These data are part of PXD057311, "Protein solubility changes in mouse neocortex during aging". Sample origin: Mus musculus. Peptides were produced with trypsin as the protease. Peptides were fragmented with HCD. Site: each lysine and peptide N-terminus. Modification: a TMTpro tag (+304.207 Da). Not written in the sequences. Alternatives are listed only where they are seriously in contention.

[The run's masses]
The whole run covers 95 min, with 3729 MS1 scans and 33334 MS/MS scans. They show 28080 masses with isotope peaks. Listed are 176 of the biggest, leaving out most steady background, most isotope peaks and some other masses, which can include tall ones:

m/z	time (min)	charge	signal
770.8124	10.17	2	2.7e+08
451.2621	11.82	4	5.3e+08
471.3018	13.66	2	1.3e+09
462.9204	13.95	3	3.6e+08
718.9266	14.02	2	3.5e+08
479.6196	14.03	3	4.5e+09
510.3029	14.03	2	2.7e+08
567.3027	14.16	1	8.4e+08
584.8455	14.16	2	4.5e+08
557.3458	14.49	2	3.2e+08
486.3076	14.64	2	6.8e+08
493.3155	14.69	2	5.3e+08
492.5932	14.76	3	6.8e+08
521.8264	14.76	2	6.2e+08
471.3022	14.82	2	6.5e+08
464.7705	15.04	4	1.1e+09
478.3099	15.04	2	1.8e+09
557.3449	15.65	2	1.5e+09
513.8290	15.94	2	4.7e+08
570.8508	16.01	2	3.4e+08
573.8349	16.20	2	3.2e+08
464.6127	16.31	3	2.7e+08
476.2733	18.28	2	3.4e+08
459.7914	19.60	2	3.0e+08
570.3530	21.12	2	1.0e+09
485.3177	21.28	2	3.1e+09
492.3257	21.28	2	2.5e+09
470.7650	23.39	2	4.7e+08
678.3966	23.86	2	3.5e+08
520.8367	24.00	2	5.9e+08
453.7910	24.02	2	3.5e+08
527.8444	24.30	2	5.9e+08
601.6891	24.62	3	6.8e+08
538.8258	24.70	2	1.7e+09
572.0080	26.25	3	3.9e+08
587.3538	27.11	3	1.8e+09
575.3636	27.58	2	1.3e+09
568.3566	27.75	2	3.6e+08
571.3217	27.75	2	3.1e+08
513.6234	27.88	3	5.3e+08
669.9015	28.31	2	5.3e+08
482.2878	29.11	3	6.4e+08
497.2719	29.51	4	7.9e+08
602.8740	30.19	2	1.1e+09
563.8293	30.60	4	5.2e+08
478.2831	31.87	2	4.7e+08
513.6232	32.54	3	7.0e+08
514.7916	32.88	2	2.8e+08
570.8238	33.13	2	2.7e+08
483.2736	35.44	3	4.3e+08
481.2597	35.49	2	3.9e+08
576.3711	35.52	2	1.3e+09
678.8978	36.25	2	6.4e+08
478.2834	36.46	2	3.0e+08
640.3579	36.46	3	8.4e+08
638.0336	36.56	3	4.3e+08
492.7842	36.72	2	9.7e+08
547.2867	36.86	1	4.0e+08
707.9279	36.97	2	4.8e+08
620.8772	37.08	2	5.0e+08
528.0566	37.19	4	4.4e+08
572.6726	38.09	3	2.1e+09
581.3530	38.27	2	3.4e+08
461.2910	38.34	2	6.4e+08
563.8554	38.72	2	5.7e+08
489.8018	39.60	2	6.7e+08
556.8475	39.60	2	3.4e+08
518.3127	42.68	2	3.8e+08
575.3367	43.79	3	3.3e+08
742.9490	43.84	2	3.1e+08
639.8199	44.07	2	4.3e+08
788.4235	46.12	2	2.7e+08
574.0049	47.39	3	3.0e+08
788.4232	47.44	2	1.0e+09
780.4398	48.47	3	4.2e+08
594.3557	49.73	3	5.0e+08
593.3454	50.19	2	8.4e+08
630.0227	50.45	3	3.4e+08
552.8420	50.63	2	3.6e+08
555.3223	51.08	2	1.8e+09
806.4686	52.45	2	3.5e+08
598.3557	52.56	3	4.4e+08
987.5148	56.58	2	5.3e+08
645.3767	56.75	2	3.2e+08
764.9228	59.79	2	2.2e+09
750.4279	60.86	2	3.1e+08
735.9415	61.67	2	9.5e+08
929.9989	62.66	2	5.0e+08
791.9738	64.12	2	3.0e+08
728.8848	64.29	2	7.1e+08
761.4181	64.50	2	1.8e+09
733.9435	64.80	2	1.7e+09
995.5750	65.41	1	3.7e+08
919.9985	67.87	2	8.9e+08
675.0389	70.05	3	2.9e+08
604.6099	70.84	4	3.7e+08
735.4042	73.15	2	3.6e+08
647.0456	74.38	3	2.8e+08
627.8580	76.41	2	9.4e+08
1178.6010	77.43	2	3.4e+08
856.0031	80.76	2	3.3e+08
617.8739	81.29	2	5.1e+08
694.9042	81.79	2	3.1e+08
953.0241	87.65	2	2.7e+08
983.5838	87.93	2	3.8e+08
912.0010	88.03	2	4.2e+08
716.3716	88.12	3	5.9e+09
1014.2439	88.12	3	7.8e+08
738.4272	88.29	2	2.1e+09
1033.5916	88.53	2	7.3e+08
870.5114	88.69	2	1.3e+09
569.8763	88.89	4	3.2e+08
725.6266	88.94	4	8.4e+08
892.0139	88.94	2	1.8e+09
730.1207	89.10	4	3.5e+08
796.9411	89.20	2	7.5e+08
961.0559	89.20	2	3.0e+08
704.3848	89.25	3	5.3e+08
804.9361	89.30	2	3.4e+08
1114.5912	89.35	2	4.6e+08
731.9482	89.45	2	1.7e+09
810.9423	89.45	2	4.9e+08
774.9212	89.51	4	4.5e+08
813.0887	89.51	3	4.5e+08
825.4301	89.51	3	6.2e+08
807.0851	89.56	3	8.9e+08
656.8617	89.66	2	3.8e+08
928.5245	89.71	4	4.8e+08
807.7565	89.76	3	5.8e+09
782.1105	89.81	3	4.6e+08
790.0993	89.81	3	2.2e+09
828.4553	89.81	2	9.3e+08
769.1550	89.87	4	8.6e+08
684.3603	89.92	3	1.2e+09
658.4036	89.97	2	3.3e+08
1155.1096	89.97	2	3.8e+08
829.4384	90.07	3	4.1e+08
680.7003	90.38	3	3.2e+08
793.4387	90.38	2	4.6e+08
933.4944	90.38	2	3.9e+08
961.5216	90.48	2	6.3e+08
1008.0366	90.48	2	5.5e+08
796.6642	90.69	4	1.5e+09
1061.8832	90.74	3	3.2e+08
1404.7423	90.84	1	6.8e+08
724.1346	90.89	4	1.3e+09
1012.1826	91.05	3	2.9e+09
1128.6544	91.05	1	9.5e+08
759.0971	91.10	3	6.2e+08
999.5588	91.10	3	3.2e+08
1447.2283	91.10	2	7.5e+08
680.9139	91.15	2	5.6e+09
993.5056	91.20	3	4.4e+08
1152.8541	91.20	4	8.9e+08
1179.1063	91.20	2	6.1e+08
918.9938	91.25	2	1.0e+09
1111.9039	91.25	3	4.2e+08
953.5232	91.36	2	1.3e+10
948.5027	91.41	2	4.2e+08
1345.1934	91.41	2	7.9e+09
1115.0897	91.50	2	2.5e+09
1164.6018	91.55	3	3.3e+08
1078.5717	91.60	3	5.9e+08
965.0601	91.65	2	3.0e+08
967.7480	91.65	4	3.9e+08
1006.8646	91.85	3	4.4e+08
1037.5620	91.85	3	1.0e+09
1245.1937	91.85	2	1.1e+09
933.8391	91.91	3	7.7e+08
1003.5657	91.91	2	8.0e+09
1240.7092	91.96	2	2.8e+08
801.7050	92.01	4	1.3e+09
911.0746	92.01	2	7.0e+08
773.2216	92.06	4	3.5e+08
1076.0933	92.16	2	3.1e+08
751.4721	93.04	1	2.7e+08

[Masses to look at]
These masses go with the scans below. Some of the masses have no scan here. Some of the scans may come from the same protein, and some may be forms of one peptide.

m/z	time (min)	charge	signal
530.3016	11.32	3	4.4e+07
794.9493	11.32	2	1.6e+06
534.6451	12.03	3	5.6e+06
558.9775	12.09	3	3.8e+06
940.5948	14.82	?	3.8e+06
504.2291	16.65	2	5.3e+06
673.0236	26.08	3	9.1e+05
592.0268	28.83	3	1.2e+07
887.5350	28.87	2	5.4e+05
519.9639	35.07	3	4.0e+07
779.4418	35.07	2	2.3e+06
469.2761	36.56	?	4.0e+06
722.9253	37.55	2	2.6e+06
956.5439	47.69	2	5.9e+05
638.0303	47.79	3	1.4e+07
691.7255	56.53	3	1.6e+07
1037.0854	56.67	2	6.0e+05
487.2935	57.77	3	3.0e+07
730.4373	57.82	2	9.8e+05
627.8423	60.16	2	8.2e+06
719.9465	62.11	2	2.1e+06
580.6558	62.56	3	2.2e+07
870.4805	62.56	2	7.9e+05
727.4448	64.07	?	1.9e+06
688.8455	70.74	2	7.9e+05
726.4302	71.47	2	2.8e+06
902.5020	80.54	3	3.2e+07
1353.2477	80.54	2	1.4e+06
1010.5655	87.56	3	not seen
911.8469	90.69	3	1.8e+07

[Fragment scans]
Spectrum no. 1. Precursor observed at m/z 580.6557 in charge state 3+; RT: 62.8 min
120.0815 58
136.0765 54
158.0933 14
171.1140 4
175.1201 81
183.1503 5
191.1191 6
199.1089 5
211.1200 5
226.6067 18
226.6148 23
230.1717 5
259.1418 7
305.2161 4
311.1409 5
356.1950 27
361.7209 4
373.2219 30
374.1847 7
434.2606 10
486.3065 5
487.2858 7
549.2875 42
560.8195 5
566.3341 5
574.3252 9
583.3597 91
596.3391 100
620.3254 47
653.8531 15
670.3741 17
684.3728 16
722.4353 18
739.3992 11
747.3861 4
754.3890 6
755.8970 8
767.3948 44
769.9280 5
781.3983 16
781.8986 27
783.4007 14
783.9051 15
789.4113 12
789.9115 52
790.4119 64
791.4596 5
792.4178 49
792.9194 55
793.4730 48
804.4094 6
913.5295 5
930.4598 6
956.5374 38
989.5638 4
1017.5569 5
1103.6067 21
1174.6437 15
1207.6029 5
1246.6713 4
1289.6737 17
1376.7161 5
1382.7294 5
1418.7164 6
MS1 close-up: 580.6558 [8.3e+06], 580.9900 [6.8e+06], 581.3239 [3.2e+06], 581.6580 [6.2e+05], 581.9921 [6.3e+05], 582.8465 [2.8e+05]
Proposed peptide: EDAFYARPLPTR
Confidence: 0.99
Source protein: Membrane-bound acylglycerophosphatidylinositol O-acyltransferase MBOAT7 (Mboat7, Q8CHK3)
Fragment matches:
120.0815,imm(F)
136.0765,imm(Y)
158.0933,y1-NH3+
171.1140,internal-PT-CO
175.1201,y1+
199.1089,internal-PT
259.1418,y2-NH3+
305.2161,cleaved tag
311.1409,internal-FY
356.1950,y3-NH3+
361.7209,y6-NH3++
373.2219,y3+
434.2606,b1+
486.3065,y4+
487.2858,y8++
549.2875,b2+
560.8195,y9++
566.3341,y5-NH3+
583.3597,y5+
596.3391,y10++
620.3254,b3+
653.8531,y11++
684.3728,b9++
722.4353,y6-NH3+
739.3992,a4+
767.3948,b4+
793.4730,y7-NH3+
930.4598,b5+
956.5374,y8-NH3+
1103.6067,y9-NH3+
1174.6437,y10-NH3+
1289.6737,y11-NH3+

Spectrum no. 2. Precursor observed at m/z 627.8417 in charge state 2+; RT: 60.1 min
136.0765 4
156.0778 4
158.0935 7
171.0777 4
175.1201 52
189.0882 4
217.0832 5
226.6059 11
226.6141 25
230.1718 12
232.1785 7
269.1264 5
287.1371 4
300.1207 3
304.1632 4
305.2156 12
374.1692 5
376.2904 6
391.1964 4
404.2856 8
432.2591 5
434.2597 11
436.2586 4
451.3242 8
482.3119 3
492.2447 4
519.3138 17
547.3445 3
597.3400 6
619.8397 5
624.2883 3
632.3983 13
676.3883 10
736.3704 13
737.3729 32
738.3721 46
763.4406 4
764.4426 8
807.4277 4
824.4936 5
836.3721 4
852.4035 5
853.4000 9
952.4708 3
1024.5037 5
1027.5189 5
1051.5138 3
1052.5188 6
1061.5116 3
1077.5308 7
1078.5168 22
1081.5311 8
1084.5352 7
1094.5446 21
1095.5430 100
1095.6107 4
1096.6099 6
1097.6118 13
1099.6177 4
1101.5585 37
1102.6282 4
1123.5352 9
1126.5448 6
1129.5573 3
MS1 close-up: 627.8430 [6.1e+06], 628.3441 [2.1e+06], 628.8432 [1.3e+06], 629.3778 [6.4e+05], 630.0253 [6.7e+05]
Proposed peptide: VDLMTSER
Confidence: 0.99
Source protein: G protein-regulated inducer of neurite outgrowth 1 (Gprin1, Q3UNH4)
Fragment matches:
158.0935,y1-NH3+
175.1201,y1+
287.1371,y2-NH3+
304.1632,y2+
305.2156,cleaved tag
374.1692,y3-NH3+
376.2904,a1+
391.1964,y3+
404.2856,b1+
492.2447,y4+
519.3138,b2+
632.3983,b3+
736.3704,y6+
763.4406,b4+

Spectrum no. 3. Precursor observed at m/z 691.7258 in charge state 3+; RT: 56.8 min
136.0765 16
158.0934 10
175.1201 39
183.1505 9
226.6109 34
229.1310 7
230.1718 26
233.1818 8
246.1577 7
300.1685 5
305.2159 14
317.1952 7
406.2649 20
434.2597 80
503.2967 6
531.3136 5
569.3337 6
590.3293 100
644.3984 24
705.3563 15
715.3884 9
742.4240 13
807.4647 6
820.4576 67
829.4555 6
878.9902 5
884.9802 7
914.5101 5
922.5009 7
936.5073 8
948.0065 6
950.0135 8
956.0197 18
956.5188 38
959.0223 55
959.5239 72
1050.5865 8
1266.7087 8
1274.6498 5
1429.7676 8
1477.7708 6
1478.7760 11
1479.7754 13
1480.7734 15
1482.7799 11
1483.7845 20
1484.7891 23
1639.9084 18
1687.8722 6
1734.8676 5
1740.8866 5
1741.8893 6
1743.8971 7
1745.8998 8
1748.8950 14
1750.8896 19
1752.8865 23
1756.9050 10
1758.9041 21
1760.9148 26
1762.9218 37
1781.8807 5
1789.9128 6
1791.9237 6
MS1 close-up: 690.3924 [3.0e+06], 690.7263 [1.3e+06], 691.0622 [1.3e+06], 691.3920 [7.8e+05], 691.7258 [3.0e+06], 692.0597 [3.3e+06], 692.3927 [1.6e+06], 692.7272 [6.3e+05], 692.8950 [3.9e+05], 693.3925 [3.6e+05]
Proposed peptide: EPLYEKDSSVAAR
Confidence: 0.99
Source protein: Cleavage and polyadenylation specificity factor subunit 5 (Nudt21, Q9CQF3)
Fragment matches:
136.0765,imm(Y)
158.0934,y1-NH3+
175.1201,y1+
229.1310,y2-NH3+
246.1577,y2+
300.1685,y3-NH3+
305.2159,cleaved tag
317.1952,y3+
406.2649,a1+
434.2597,b1+
503.2967,y5+
531.3136,b2+
569.3337,y8++
590.3293,y6+
644.3984,b3+
705.3563,y7+
715.3884,y10++
742.4240,b7++
807.4647,b4+
820.4576,y12++
829.4555,b9++
878.9902,b10++
914.5101,b11++
936.5073,b5+
1050.5865,internal-PLYEKD
1266.7087,y9+
1429.7676,y10+
1639.9084,y12+

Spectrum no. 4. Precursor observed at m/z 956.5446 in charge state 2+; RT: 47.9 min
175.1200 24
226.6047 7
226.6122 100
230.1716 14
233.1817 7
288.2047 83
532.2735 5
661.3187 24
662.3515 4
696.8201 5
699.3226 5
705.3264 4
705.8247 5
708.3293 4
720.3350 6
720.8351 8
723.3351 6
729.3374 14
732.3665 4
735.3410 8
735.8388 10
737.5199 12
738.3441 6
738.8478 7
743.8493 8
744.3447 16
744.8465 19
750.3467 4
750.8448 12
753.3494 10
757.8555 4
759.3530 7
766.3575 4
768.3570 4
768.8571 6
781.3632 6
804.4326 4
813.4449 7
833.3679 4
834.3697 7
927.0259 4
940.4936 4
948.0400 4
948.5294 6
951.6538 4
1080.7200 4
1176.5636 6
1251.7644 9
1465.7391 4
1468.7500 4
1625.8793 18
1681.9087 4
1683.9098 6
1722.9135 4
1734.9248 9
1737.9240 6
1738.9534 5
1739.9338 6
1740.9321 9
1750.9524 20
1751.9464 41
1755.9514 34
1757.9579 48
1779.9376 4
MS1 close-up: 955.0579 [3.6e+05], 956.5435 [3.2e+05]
Proposed peptide: KTIQGDEEDLR
Confidence: 0.99
Source protein: Alpha-soluble NSF attachment protein (Napa, Q9DB05)
Fragment matches:
175.1200,y1+
288.2047,y2+
532.2735,y4+
661.3187,y5+
737.5199,b1+
804.4326,b9-NH3++
833.3679,y7+
951.6538,b3+
1251.7644,b6+

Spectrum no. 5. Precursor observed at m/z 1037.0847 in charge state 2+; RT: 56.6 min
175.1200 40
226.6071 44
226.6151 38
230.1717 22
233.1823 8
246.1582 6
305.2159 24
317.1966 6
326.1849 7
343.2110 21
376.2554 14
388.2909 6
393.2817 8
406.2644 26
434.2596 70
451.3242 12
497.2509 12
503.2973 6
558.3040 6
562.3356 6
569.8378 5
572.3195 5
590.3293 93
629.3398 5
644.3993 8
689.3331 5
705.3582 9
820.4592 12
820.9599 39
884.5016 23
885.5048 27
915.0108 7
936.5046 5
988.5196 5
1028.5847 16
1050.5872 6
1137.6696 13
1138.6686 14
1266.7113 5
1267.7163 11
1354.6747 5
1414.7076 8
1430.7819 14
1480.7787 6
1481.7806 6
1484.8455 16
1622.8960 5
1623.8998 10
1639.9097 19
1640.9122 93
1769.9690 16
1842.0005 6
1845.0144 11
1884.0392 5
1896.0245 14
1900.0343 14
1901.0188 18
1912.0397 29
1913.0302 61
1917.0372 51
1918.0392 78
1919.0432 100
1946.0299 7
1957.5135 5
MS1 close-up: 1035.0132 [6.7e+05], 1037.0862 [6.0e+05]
The same neutral mass as scan 3, in a different charge state and at about the same time. Recurring here: that scan's y2+, y3+, y5+, y6+, y7+, y9+, y12+ and y12++.
Proposed peptide: EPLYEKDSSVAAR
Confidence: 0.99
Source protein: Cleavage and polyadenylation specificity factor subunit 5 (Nudt21, Q9CQF3)
Fragment matches:
175.1200,y1+
246.1582,y2+
305.2159,cleaved tag
317.1966,y3+
406.2644,a1+
434.2596,b1+
503.2973,y5+
572.3195,y6-H2O+
590.3293,y6+
644.3993,b3+
705.3582,y7+
820.4592,y12++
936.5046,b5+
1050.5872,internal-PLYEKD
1137.6696,y8+
1138.6686,y8+ iso1
1266.7113,y9+
1622.8960,y12-NH3+
1623.8998,y12-NH3+ iso1
1639.9097,y12+

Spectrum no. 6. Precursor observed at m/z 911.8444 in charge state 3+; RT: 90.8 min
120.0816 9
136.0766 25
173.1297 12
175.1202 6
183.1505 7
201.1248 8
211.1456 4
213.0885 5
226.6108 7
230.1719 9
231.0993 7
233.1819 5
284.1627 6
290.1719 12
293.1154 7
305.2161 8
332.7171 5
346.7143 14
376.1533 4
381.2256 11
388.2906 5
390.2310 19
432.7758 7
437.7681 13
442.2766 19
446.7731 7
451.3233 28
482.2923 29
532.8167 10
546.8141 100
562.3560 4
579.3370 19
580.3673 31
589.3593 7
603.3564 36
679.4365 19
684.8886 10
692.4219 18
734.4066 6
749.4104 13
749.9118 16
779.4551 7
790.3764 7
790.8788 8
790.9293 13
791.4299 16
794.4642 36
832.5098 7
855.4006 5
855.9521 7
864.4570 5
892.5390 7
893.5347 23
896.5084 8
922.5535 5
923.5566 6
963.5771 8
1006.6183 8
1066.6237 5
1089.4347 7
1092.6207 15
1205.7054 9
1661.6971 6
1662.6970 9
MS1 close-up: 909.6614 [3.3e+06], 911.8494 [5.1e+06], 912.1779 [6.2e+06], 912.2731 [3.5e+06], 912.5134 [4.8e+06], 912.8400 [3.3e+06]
Proposed peptide: HHISIAEIYETELVDVEK
Confidence: 0.99
Source protein: Alpha-soluble NSF attachment protein (Napa, Q9DB05)
Fragment matches:
136.0766,imm(Y)
173.1297,internal-IS-CO
201.1248,internal-IS
213.0885,internal-ET-H2O
231.0993,internal-ET
290.1719,b2++
293.1154,internal-YE
305.2161,cleaved tag
346.7143,b3++
381.2256,b4-H2O++
390.2310,b4++
437.7681,b5-H2O++
442.2766,b1+
446.7731,b5++
451.3233,y1+
482.2923,b6++
546.8141,b7++
562.3560,y2-H2O+
579.3370,b2+
580.3673,y2+
603.3564,b8++
679.4365,y3+
684.8886,b9++
692.4219,b3+
749.4104,b10++
749.9118,b10++ iso1
779.4551,b4+
790.9293,b11-H2O++
791.4299,b11-H2O++ iso1
794.4642,y4+
864.4570,b12++
892.5390,b5+
893.5347,y5+
963.5771,b6+
1006.6183,y6+
1092.6207,b7+
1205.7054,b8+

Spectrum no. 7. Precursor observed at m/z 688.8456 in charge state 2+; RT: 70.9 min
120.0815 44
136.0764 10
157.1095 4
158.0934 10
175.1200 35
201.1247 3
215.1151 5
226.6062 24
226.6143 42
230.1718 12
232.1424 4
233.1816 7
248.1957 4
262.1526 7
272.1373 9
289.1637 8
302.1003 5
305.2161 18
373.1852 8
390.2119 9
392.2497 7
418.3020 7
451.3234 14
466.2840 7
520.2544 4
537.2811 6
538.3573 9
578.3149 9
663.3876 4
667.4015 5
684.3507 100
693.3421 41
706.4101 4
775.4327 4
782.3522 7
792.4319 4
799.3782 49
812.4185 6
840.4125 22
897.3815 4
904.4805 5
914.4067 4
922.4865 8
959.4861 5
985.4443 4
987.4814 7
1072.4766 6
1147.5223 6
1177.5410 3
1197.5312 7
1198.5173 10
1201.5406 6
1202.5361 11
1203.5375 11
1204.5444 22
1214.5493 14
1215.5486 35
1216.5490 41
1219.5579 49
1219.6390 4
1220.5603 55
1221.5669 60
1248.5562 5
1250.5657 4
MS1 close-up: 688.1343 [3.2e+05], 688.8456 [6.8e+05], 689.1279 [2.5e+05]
Proposed peptide: SADDFFTGGR
Confidence: 0.99
Source protein: Sodium/iodide cotransporter (Slc5a5, Q99PN0)
Fragment matches:
120.0815,imm(F)
157.1095,y1-H2O+
158.0934,y1-NH3+
175.1200,y1+
215.1151,y2-NH3+
232.1424,y2+
272.1373,y3-NH3+
289.1637,y3+
302.1003,internal-ADD
305.2161,cleaved tag
373.1852,y4-NH3+
390.2119,y4+
392.2497,b1+
520.2544,y5-NH3+
537.2811,y5+
578.3149,b3+
684.3507,y6+
693.3421,b4+
782.3522,y7-NH3+
799.3782,y7+
812.4185,a5+
840.4125,b5+
897.3815,y8-NH3+
914.4067,y8+
959.4861,a6+
985.4443,y9+
987.4814,b6+

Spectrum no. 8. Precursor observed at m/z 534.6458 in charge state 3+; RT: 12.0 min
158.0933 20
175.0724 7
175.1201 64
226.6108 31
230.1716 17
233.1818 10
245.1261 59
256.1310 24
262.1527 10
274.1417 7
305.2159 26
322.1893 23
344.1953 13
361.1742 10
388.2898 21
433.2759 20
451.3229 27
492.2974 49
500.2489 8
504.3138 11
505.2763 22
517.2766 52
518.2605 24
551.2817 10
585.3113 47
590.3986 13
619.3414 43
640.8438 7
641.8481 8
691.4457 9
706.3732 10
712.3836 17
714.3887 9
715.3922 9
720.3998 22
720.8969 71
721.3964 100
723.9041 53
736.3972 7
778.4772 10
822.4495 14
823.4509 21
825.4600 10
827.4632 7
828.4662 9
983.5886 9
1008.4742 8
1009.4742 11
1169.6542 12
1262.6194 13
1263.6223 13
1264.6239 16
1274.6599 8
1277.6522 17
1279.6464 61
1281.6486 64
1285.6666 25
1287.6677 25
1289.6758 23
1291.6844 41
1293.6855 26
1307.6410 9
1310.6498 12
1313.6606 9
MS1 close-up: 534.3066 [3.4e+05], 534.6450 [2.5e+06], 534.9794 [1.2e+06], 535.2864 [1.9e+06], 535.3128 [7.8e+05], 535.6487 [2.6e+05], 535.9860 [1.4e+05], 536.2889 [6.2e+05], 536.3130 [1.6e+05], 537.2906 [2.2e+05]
Proposed peptide: QADSTSTRK
Confidence: 0.90
Source protein: G protein-regulated inducer of neurite outgrowth 1 (Gprin1, Q3UNH4)
Fragment matches:
305.2159,cleaved tag
433.2759,b1+
451.3229,y1+
492.2974,y6++
504.3138,b2+
590.3986,y2-NH3+
619.3414,b3+
691.4457,y3-NH3+
706.3732,b4+
778.4772,y4-NH3+
983.5886,y6+
1169.6542,y8+

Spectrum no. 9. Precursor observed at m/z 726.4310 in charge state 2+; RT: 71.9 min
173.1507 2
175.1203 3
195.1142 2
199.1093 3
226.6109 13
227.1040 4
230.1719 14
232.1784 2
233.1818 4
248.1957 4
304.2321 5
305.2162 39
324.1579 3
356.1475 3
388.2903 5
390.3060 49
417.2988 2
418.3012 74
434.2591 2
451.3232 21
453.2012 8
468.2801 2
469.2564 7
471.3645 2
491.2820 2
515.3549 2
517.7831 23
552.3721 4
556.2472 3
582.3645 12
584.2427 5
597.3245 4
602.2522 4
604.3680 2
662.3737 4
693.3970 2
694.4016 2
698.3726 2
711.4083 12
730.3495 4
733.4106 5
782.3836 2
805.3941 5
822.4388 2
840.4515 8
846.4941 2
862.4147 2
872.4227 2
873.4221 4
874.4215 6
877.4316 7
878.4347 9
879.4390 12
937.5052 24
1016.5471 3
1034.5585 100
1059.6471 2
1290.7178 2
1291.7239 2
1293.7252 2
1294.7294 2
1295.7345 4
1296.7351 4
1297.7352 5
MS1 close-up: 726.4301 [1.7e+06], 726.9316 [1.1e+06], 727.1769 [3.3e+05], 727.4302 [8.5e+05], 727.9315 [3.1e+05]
Proposed peptide: IPPEEMK
Confidence: 0.99
Source protein: Cytoplasmic dynein 1 light intermediate chain 1 (Dync1li1, Q8R1Q8)
Fragment matches:
195.1142,internal-PP
199.1093,internal-PE-CO
227.1040,internal-PE
305.2162,cleaved tag
324.1579,internal-PPE
356.1475,internal-PEE
390.3060,a1+
418.3012,b1+
451.3232,y1+
453.2012,internal-PPEE
469.2564,y5++
515.3549,b2+
517.7831,y6++
582.3645,y2+
584.2427,internal-PPEEM
693.3970,y3-H2O+
711.4083,y3+
822.4388,y4-H2O+
840.4515,y4+
937.5052,y5+
1016.5471,y6-H2O+
1034.5585,y6+

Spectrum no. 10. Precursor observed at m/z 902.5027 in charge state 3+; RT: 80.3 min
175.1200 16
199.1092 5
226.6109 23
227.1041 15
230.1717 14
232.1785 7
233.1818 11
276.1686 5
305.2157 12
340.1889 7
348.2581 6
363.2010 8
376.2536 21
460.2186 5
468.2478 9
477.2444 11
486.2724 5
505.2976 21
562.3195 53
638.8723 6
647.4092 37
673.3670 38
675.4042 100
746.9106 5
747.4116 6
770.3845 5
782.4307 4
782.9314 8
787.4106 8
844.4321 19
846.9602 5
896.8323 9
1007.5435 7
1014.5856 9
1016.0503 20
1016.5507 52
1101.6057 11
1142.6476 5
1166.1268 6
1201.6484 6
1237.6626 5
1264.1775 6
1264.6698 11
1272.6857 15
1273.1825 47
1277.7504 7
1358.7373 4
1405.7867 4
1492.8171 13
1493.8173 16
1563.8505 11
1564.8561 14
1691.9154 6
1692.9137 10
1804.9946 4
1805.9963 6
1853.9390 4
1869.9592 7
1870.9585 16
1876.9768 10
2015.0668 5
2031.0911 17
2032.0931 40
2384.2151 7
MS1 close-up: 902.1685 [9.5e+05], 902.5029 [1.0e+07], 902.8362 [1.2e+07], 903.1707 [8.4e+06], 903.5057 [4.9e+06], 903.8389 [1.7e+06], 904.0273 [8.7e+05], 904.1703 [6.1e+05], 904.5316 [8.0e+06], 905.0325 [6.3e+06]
Proposed peptide: AEGIPELQASEKGNPVNSTR
Confidence: 0.99
Source protein: G protein-regulated inducer of neurite outgrowth 1 (Gprin1, Q3UNH4)
Fragment matches:
175.1200,y1+
199.1092,internal-PE-CO
227.1041,internal-PE
276.1686,y2+
305.2157,cleaved tag
340.1889,internal-IPE
348.2581,a1+
363.2010,y3+
376.2536,b1+
460.2186,y4-NH3+
468.2478,internal-PELQ
477.2444,y4+
505.2976,b2+
562.3195,b3+
638.8723,y9++
647.4092,a4+
673.3670,y6+
675.4042,b4+
746.9106,y11++
747.4116,y11++ iso1
770.3845,y7-NH3+
782.4307,y12++
782.9314,y12++ iso1
787.4106,y7+
844.4321,y8+
896.8323,precursor-NH3+++
1007.5435,y16-NH3++
1014.5856,b7+
1016.0503,y16++
1142.6476,b8+
1405.7867,y10+
1492.8171,y11+
1493.8173,y11+ iso1
1563.8505,y12+
1564.8561,y12+ iso1
1691.9154,y13+
1692.9137,y13+ iso1
1804.9946,y14+
1805.9963,y14+ iso1
2031.0911,y16+
2032.0931,y16+ iso1

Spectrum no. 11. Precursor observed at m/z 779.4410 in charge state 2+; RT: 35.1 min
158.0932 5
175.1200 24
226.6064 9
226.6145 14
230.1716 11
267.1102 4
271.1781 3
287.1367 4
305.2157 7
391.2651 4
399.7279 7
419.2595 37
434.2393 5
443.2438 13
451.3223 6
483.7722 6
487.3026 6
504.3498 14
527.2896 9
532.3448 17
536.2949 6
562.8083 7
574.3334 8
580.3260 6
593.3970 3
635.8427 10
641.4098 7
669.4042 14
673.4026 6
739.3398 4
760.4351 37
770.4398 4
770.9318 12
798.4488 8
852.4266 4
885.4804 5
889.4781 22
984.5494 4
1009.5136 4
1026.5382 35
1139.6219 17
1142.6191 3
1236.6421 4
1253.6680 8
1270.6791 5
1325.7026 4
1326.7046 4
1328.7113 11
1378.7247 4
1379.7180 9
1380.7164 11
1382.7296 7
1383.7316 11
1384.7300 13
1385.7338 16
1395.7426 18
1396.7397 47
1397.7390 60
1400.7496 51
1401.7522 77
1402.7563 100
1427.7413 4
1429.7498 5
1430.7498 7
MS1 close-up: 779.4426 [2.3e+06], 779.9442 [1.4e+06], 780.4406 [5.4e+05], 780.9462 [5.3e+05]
Proposed peptide: NIHESVSAQIR
Confidence: 0.99
Source protein: Calcium/calmodulin-dependent protein kinase type 1D (Camk1d, Q8BW96)
Fragment matches:
158.0932,y1-NH3+
175.1200,y1+
267.1102,internal-HE
271.1781,y2-NH3+
287.1367,internal-SAQ
305.2157,cleaved tag
391.2651,a1+
419.2595,b1+
434.2393,b5-H2O++
443.2438,b5++
483.7722,b6-H2O++
487.3026,y4+
504.3498,a2+
527.2896,b7-H2O++
532.3448,b2+
536.2949,b7++
562.8083,b8-H2O++
574.3334,y5+
635.8427,b9++
641.4098,a3+
669.4042,b3+
673.4026,y6+
760.4351,y7+
770.4398,precursor-H2O++
770.9318,precursor-NH3++
798.4488,b4+
885.4804,b5+
889.4781,y8+
984.5494,b6+
1009.5136,y9-NH3+
1026.5382,y9+
1139.6219,y10+
1142.6191,b8+
1270.6791,b9+

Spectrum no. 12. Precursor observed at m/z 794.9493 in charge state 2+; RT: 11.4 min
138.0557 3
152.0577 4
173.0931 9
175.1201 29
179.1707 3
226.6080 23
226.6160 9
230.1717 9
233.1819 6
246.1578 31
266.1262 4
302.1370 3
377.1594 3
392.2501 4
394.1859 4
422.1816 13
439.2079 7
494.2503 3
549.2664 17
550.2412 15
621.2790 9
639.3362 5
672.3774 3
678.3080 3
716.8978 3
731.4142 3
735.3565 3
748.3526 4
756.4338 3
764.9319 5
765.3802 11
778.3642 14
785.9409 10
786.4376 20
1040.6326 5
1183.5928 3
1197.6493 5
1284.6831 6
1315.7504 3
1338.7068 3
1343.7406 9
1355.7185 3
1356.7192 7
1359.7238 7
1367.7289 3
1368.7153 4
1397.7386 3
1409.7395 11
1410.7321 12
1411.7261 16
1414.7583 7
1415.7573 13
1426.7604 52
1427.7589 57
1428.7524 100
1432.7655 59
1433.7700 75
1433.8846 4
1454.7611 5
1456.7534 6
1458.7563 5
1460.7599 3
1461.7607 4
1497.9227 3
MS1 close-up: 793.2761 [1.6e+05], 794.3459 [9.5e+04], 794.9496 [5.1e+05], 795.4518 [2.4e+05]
Proposed peptide: SSKESSEAR
Confidence: 0.98
Source protein: Cytochrome b-c1 complex subunit Rieske, mitochondrial (Uqcrfs1, Q9CR68)
Fragment matches:
175.1201,y1+
246.1578,y2+
392.2501,b1+
549.2664,y5+
672.3774,b7++
678.3080,y6+
785.9409,precursor-H2O++
786.4376,precursor-NH3++
1040.6326,b4+
1197.6493,y8+
1315.7504,a7+
1343.7406,b7+
1397.7386,b8-NH3+

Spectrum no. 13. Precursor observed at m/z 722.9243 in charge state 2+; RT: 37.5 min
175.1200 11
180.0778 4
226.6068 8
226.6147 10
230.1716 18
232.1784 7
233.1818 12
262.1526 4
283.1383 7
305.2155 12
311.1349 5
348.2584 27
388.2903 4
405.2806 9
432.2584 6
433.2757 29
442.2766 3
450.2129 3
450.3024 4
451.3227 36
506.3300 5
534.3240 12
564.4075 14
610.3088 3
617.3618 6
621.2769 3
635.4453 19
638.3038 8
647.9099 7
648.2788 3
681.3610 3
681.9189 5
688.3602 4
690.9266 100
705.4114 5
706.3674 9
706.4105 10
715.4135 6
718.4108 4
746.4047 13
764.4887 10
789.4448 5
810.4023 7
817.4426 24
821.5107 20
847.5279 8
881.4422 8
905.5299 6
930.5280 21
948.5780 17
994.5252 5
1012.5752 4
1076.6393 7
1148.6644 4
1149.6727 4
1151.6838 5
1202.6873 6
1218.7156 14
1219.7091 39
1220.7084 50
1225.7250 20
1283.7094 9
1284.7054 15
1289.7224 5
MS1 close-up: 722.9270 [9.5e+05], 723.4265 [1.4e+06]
Proposed peptide: QTM(+15.99)EALK
Confidence: 0.99
Source protein: Citron Rho-interacting kinase (Cit, P49025)
Fragment matches:
305.2155,cleaved tag
405.2806,a1+
433.2757,b1+
451.3227,y1+
506.3300,a2+
534.3240,b2+
564.4075,y2+
617.3618,b3-CH4SO+
635.4453,y3+
681.3610,b3+
690.9266,precursor-CH4SO++
746.4047,b4-CH4SO+
764.4887,y4+
810.4023,b4+
817.4426,b5-CH4SO+
847.5279,y5-CH4SO+
881.4422,b5+
930.5280,b6-CH4SO+
948.5780,y6-CH4SO+
994.5252,b6+
1012.5752,y6+

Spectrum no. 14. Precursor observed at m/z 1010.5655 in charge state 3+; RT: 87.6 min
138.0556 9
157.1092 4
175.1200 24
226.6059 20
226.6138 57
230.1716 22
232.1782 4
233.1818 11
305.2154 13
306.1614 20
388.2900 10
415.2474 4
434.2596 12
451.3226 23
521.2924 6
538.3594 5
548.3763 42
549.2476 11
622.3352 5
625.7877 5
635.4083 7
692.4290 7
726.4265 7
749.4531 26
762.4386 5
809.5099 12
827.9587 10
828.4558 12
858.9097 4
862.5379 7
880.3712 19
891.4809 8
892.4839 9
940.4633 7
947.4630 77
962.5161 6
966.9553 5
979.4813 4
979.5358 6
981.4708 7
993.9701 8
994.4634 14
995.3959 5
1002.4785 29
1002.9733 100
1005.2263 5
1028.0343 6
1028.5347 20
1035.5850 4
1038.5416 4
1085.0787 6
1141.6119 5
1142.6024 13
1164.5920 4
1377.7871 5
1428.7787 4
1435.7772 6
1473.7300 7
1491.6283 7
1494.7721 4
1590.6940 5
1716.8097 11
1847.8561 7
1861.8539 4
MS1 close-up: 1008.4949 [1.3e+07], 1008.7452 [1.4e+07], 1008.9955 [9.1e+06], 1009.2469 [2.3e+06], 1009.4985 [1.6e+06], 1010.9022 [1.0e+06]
Proposed peptide: ESLQEAGKSDANTDLIGGSPK
Confidence: 0.99
Source protein: Monocarboxylate transporter 1 (Slc16a1, P53986)
Fragment matches:
305.2154,cleaved tag
434.2596,b1+
451.3226,y1+
521.2924,b2+
548.3763,y2+
635.4083,y3+
692.4290,y4+
726.4265,b8++
749.4531,y5+
762.4386,b4+
862.5379,y6+
891.4809,b5+
892.4839,b5+ iso1
962.5161,b6+
1028.0343,b14++

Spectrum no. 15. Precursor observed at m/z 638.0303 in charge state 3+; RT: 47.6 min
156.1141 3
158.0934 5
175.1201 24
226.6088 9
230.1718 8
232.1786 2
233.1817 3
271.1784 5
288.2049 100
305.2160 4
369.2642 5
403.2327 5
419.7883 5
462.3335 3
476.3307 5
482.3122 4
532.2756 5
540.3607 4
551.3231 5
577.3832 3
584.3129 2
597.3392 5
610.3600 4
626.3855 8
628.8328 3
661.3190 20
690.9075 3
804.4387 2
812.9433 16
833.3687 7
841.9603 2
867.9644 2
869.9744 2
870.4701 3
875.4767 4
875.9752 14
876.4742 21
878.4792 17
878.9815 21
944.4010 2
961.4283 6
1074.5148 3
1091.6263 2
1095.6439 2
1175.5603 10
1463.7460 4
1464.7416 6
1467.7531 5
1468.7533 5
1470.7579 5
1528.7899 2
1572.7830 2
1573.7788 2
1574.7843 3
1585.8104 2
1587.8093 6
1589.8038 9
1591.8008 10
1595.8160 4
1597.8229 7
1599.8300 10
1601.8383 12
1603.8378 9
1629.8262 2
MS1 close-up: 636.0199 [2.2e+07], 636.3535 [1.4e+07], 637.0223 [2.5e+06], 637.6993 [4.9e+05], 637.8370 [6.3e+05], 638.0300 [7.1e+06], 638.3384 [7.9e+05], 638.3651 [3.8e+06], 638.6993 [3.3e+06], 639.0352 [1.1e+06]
The same neutral mass as scan 4, at another charge and at about the same time. Shared peaks include that scan's y1+, y2+, y4+, y5+ and y7+.
Proposed peptide: KTIQGDEEDLR
Confidence: 0.99
Source protein: Alpha-soluble NSF attachment protein (Napa, Q9DB05)
Fragment matches:
158.0934,y1-NH3+
175.1201,y1+
271.1784,y2-NH3+
288.2049,y2+
305.2160,cleaved tag
369.2642,b1++
403.2327,y3+
419.7883,b2++
476.3307,b3++
532.2756,y4+
540.3607,b4++
626.3855,b6++
661.3190,y5+
690.9075,b7++
812.9433,b9++
833.3687,y7+
944.4010,y8-NH3+
961.4283,y8+
1074.5148,y9+
1175.5603,y10+

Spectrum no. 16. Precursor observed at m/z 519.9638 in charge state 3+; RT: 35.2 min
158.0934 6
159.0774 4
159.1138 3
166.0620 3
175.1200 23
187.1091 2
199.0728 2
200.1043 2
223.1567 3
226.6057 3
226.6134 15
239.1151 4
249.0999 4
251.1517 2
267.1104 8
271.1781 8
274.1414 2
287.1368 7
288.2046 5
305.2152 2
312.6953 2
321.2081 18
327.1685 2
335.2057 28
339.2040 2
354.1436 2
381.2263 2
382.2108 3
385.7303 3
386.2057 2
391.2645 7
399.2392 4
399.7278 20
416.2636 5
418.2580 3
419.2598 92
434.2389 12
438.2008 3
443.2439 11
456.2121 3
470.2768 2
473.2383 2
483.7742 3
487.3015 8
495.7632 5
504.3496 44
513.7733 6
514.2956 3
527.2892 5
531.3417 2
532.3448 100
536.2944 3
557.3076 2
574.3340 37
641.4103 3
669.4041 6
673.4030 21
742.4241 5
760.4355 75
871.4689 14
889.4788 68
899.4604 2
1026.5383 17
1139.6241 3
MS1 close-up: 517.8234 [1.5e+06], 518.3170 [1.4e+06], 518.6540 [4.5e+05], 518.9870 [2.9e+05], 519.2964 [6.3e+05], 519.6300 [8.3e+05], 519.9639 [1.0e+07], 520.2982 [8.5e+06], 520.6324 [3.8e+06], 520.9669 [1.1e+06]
Same neutral mass as scan 11, at another charge and at about the same time. The peaks in common include scan 11's y1+, y4+, y5+, y6+, y7+, y8+, y9+ and y10+.
Proposed peptide: NIHESVSAQIR
Confidence: 0.99
Source protein: Calcium/calmodulin-dependent protein kinase type 1D (Camk1d, Q8BW96)
Fragment matches:
158.0934,y1-NH3+
159.0774,internal-SA
159.1138,internal-SV-CO
175.1200,y1+
187.1091,internal-SV
200.1043,internal-AQ
223.1567,internal-IH-CO
239.1151,internal-HE-CO
249.0999,internal-HE-H2O
251.1517,internal-IH
267.1104,internal-HE
271.1781,y2-NH3+
274.1414,internal-SVS
287.1368,internal-SAQ
288.2046,y2+
305.2152,cleaved tag
335.2057,b3++
354.1436,internal-HES
386.2057,internal-VSAQ
391.2645,a1+
399.2392,y3-NH3+
399.7278,b4++
416.2636,y3+
419.2598,b1+
434.2389,b5-H2O++
443.2439,b5++
470.2768,y4-NH3+
483.7742,b6-H2O++
487.3015,y4+
504.3496,a2+
513.7733,y9++
527.2892,b7-H2O++
532.3448,b2+
536.2944,b7++
557.3076,y5-NH3+
574.3340,y5+
641.4103,a3+
669.4041,b3+
673.4030,y6+
742.4241,y7-H2O+
760.4355,y7+
871.4689,y8-H2O+
889.4788,y8+
1026.5383,y9+
1139.6241,y10+

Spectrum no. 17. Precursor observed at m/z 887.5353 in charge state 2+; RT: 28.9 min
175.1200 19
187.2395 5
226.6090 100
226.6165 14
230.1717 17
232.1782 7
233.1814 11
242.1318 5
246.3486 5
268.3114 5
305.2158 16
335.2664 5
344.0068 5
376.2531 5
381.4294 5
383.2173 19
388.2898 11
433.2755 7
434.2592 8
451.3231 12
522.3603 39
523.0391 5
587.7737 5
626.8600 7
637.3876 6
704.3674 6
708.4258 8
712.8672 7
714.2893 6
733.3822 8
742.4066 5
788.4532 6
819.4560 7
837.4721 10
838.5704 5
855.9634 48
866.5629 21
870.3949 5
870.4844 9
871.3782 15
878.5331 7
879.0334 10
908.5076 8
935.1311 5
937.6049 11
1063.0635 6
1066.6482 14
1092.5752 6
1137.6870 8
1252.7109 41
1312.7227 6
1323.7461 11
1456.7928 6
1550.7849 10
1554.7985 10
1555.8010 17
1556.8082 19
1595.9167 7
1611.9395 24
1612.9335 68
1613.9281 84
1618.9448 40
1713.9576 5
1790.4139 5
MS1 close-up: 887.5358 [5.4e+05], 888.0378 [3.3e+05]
Proposed peptide: EKAEADAK
Confidence: 0.99
Source protein: Citron Rho-interacting kinase (Cit, P49025)
Fragment matches:
305.2158,cleaved tag
434.2592,b1+
451.3231,y1+
522.3603,y2+
626.8600,b6++
637.3876,y3+
708.4258,y4+
819.4560,y5-H2O+
837.4721,y5+
838.5704,a2+
866.5629,b2+
878.5331,precursor-H2O++
879.0334,precursor-H2O++ iso1
908.5076,y6+
937.6049,b3+
1066.6482,b4+
1137.6870,b5+
1252.7109,b6+
1323.7461,b7+

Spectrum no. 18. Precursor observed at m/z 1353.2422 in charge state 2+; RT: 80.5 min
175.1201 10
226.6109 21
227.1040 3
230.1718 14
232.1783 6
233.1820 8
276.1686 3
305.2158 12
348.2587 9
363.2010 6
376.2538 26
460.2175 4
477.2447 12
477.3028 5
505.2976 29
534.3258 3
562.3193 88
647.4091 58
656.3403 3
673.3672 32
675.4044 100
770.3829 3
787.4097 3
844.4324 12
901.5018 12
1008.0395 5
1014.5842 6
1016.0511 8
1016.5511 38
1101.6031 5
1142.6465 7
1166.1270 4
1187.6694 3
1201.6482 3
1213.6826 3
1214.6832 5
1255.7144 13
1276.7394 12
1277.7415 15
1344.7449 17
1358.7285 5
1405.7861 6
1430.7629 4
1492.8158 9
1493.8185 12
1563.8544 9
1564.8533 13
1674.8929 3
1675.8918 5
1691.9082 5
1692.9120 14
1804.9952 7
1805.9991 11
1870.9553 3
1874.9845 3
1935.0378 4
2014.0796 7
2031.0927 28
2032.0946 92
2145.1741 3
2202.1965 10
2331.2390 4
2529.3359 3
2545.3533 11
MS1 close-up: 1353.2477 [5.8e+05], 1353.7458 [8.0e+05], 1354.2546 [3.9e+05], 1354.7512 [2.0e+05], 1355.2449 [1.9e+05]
Same neutral mass as scan 10, at another charge and at about the same time. Shared peaks include that scan's y8+, y10+, y11+, y12+, y13+, y14+, y16+ and y16++.
Proposed peptide: AEGIPELQASEKGNPVNSTR
Confidence: 0.90
Source protein: G protein-regulated inducer of neurite outgrowth 1 (Gprin1, Q3UNH4)
Fragment matches:
175.1201,y1+
227.1040,internal-PE
276.1686,y2+
305.2158,cleaved tag
348.2587,a1+
363.2010,y3+
376.2538,b1+
460.2175,y4-NH3+
477.2447,y4+
477.3028,a2+
505.2976,b2+
534.3258,a3+
562.3193,b3+
647.4091,a4+
656.3403,y6-NH3+
673.3672,y6+
675.4044,b4+
770.3829,y7-NH3+
787.4097,y7+
844.4324,y8+
901.5018,b6+
1014.5842,b7+
1016.0511,y16++
1142.6465,b8+
1213.6826,b9+
1276.7394,y9+
1277.7415,y9+ iso1
1344.7449,precursor-NH3++
1405.7861,y10+
1492.8158,y11+
1493.8185,y11+ iso1
1563.8544,y12+
1564.8533,y12+ iso1
1674.8929,y13-NH3+
1675.8918,y13-NH3+ iso1
1691.9082,y13+
1804.9952,y14+
1805.9991,y14+ iso1
2014.0796,y16-NH3+
2031.0927,y16+

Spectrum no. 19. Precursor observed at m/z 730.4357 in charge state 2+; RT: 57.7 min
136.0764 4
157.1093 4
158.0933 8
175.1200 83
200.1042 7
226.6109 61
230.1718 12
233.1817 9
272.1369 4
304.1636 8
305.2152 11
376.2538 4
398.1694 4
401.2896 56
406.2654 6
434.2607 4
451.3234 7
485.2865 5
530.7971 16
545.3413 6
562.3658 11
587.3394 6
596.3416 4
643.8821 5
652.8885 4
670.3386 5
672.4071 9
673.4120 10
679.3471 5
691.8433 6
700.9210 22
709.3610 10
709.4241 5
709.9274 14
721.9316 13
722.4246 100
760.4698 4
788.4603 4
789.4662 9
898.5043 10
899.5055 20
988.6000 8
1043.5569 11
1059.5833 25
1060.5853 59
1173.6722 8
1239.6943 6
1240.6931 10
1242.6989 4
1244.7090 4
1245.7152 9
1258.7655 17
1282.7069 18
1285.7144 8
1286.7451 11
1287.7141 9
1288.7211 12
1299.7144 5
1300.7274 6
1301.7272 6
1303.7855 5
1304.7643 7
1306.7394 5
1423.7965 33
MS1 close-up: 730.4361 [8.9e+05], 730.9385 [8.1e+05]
Proposed peptide: TRPEVGDLLR
Confidence: 0.98
Source protein: Chaperone Ric-8A (Ric8a, Q3TIR3)
Fragment matches:
157.1093,y1-H2O+
158.0933,y1-NH3+
175.1200,y1+
305.2152,cleaved tag
401.2896,y3+
406.2654,b1+
545.3413,b2-NH3+
562.3658,b2+
672.4071,y6+
760.4698,a4+
788.4603,b4+
898.5043,y8+
1059.5833,b7+

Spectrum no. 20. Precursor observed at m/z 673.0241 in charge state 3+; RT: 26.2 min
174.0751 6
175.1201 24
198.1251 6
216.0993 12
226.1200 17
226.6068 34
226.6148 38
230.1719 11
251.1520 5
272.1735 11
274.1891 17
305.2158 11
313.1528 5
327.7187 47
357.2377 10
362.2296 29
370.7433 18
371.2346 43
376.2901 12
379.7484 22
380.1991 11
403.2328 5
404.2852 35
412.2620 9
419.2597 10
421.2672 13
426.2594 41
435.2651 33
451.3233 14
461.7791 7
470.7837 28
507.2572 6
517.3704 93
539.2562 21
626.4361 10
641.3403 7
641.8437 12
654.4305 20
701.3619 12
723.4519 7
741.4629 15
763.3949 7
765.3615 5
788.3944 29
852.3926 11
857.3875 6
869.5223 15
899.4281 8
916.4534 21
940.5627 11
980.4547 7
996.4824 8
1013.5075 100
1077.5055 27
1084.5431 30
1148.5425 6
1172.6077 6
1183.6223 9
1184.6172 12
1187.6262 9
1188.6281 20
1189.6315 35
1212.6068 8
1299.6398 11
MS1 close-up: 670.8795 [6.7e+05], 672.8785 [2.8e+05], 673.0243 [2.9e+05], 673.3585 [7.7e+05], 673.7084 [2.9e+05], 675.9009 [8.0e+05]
Proposed peptide: VLHSQAPQSSM(+15.99)QEVR
Confidence: 0.99
Source protein: AarF domain-containing protein kinase 1 (Adck1, Q9D0L4)
Fragment matches:
175.1201,y1+
198.1251,internal-PQ-CO
216.0993,internal-SQ
226.1200,internal-PQ
251.1520,internal-LH
274.1891,y2+
305.2158,cleaved tag
313.1528,internal-PQS
327.7187,b3++
362.2296,b4-H2O++
371.2346,b4++
376.2901,a1+
403.2328,y3+
404.2852,b1+
426.2594,b5-H2O++
435.2651,b5++
461.7791,b6-H2O++
470.7837,b6++
507.2572,y9-CH4SO++
517.3704,b2+
539.2562,y9++
626.4361,a3+
654.4305,b3+
701.3619,y6-CH4SO+
723.4519,b4-H2O+
741.4629,b4+
765.3615,y6+
788.3944,y7-CH4SO+
852.3926,y7+
869.5223,b5+
916.4534,y8-CH4SO+
940.5627,b6+
980.4547,y8+
1013.5075,y9-CH4SO+
1077.5055,y9+
1084.5431,y10-CH4SO+
1148.5425,y10+
1212.6068,y11-CH4SO+
1299.6398,y12-CH4SO+

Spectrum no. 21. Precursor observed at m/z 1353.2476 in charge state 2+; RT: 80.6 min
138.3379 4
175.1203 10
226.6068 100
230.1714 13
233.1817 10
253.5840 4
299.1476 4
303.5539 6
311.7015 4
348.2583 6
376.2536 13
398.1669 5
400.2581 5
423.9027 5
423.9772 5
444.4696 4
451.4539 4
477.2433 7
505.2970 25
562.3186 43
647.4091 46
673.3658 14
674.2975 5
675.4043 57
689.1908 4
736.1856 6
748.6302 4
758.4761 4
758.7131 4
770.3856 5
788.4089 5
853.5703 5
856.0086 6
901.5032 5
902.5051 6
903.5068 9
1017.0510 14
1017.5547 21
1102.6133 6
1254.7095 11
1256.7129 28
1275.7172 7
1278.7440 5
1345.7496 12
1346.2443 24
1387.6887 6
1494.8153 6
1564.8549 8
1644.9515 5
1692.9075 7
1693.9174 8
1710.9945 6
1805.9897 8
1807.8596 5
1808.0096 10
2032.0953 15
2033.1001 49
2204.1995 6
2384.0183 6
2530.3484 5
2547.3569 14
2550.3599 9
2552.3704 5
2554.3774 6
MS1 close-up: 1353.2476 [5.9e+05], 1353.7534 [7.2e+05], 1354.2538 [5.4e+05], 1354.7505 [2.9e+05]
The same neutral mass as scan 10, at another charge and at about the same time. Recurring here: that scan's b1+, b2+, b3+, b4+, y1+, y4+ and y6+.
Proposed peptide: AEGIPELQASEKGNPVNSTR
Confidence: 0.90
Source protein: G protein-regulated inducer of neurite outgrowth 1 (Gprin1, Q3UNH4)
Fragment matches:
175.1203,y1+
348.2583,a1+
376.2536,b1+
477.2433,y4+
505.2970,b2+
562.3186,b3+
647.4091,a4+
673.3658,y6+
675.4043,b4+
770.3856,y7-NH3+
901.5032,b6+

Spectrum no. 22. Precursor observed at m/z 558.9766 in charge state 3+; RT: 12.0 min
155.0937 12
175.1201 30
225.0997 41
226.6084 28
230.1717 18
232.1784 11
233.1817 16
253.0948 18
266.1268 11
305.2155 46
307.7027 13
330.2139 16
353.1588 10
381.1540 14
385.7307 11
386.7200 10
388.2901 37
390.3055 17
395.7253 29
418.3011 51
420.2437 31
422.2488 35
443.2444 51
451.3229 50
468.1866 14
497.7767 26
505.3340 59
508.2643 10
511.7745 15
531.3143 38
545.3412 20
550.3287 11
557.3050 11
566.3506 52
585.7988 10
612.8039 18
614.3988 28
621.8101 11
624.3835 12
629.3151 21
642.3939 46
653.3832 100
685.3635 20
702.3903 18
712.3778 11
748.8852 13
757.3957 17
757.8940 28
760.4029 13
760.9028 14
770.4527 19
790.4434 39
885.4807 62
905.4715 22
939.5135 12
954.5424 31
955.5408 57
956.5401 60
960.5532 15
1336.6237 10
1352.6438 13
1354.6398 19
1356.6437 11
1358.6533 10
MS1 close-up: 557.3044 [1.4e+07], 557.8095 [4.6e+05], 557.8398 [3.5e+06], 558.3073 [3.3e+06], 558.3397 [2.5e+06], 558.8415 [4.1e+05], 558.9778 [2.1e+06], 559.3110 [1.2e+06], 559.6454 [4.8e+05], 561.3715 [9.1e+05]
Proposed peptide: ISHQDHSDK
Confidence: 0.99
Source protein: Citron Rho-interacting kinase (Cit, P49025)
Fragment matches:
225.0997,internal-SH
253.0948,internal-DH
266.1268,internal-HQ
305.2155,cleaved tag
353.1588,internal-SHQ
381.1540,internal-HQD
385.7307,b4++
386.7200,y4-H2O++
390.3055,a1+
395.7253,y4++
418.3011,b1+
443.2444,b5++
451.3229,y1+
468.1866,internal-SHQD
505.3340,b2+
508.2643,y6-H2O++
511.7745,b6++
566.3506,y2+
585.7988,y7++
612.8039,b8++
614.3988,a3+
624.3835,b3-H2O+
629.3151,y8++
642.3939,b3+
653.3832,y3+
770.4527,b4+
790.4434,y4+
885.4807,b5+
905.4715,y5+

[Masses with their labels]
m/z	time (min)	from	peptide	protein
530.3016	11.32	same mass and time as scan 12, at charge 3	SSKESSEAR	Uqcrfs1
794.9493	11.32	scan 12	SSKESSEAR	Uqcrfs1
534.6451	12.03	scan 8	QADSTSTRK	Gprin1
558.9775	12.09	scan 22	ISHQDHSDK	Cit
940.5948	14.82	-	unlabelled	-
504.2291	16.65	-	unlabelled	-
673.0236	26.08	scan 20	VLHSQAPQSSM(+15.99)QEVR	Adck1
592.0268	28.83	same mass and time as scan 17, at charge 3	EKAEADAK	Cit
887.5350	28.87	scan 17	EKAEADAK	Cit
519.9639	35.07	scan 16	NIHESVSAQIR	Camk1d
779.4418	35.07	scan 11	NIHESVSAQIR	Camk1d
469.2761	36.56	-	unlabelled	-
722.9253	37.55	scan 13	QTM(+15.99)EALK	Cit
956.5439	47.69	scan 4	KTIQGDEEDLR	Napa
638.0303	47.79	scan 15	KTIQGDEEDLR	Napa
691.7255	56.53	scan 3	EPLYEKDSSVAAR	Nudt21
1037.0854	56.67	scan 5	EPLYEKDSSVAAR	Nudt21
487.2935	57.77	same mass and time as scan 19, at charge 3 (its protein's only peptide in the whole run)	TRPEVGDLLR	Ric8a (rests on one peptide)
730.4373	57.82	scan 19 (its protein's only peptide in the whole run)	TRPEVGDLLR	Ric8a (rests on one peptide)
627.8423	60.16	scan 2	VDLMTSER	Gprin1
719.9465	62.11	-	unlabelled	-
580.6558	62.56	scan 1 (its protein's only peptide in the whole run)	EDAFYARPLPTR	Mboat7 (rests on one peptide)
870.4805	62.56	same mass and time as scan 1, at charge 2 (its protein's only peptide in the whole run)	EDAFYARPLPTR	Mboat7 (rests on one peptide)
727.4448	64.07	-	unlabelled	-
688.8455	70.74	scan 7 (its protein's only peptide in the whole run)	SADDFFTGGR	Slc5a5 (rests on one peptide)
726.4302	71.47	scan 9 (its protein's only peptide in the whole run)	IPPEEMK	Dync1li1 (rests on one peptide)
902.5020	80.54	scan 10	AEGIPELQASEKGNPVNSTR	Gprin1
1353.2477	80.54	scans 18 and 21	AEGIPELQASEKGNPVNSTR	Gprin1
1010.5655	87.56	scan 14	ESLQEAGKSDANTDLIGGSPK	Slc16a1
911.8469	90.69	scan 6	HHISIAEIYETELVDVEK	Napa

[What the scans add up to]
- Scans 2, 8, 10, 18 and 21: 3 peptides of G protein-regulated inducer of neurite outgrowth 1 (Gprin1, Q3UNH4). These scans cover residues 113-121 and 523-550 of its 932 residues.
- Scans 4, 6 and 15: 2 peptides of Alpha-soluble NSF attachment protein (Napa, Q9DB05). These scans cover residues 123-140 and 285-295 of its 295 residues.
- Scans 13, 17 and 22: 3 peptides of Citron Rho-interacting kinase (Cit, P49025). These scans cover residues 881-889, 1051-1057 and 1596-1603 of its 2055 residues.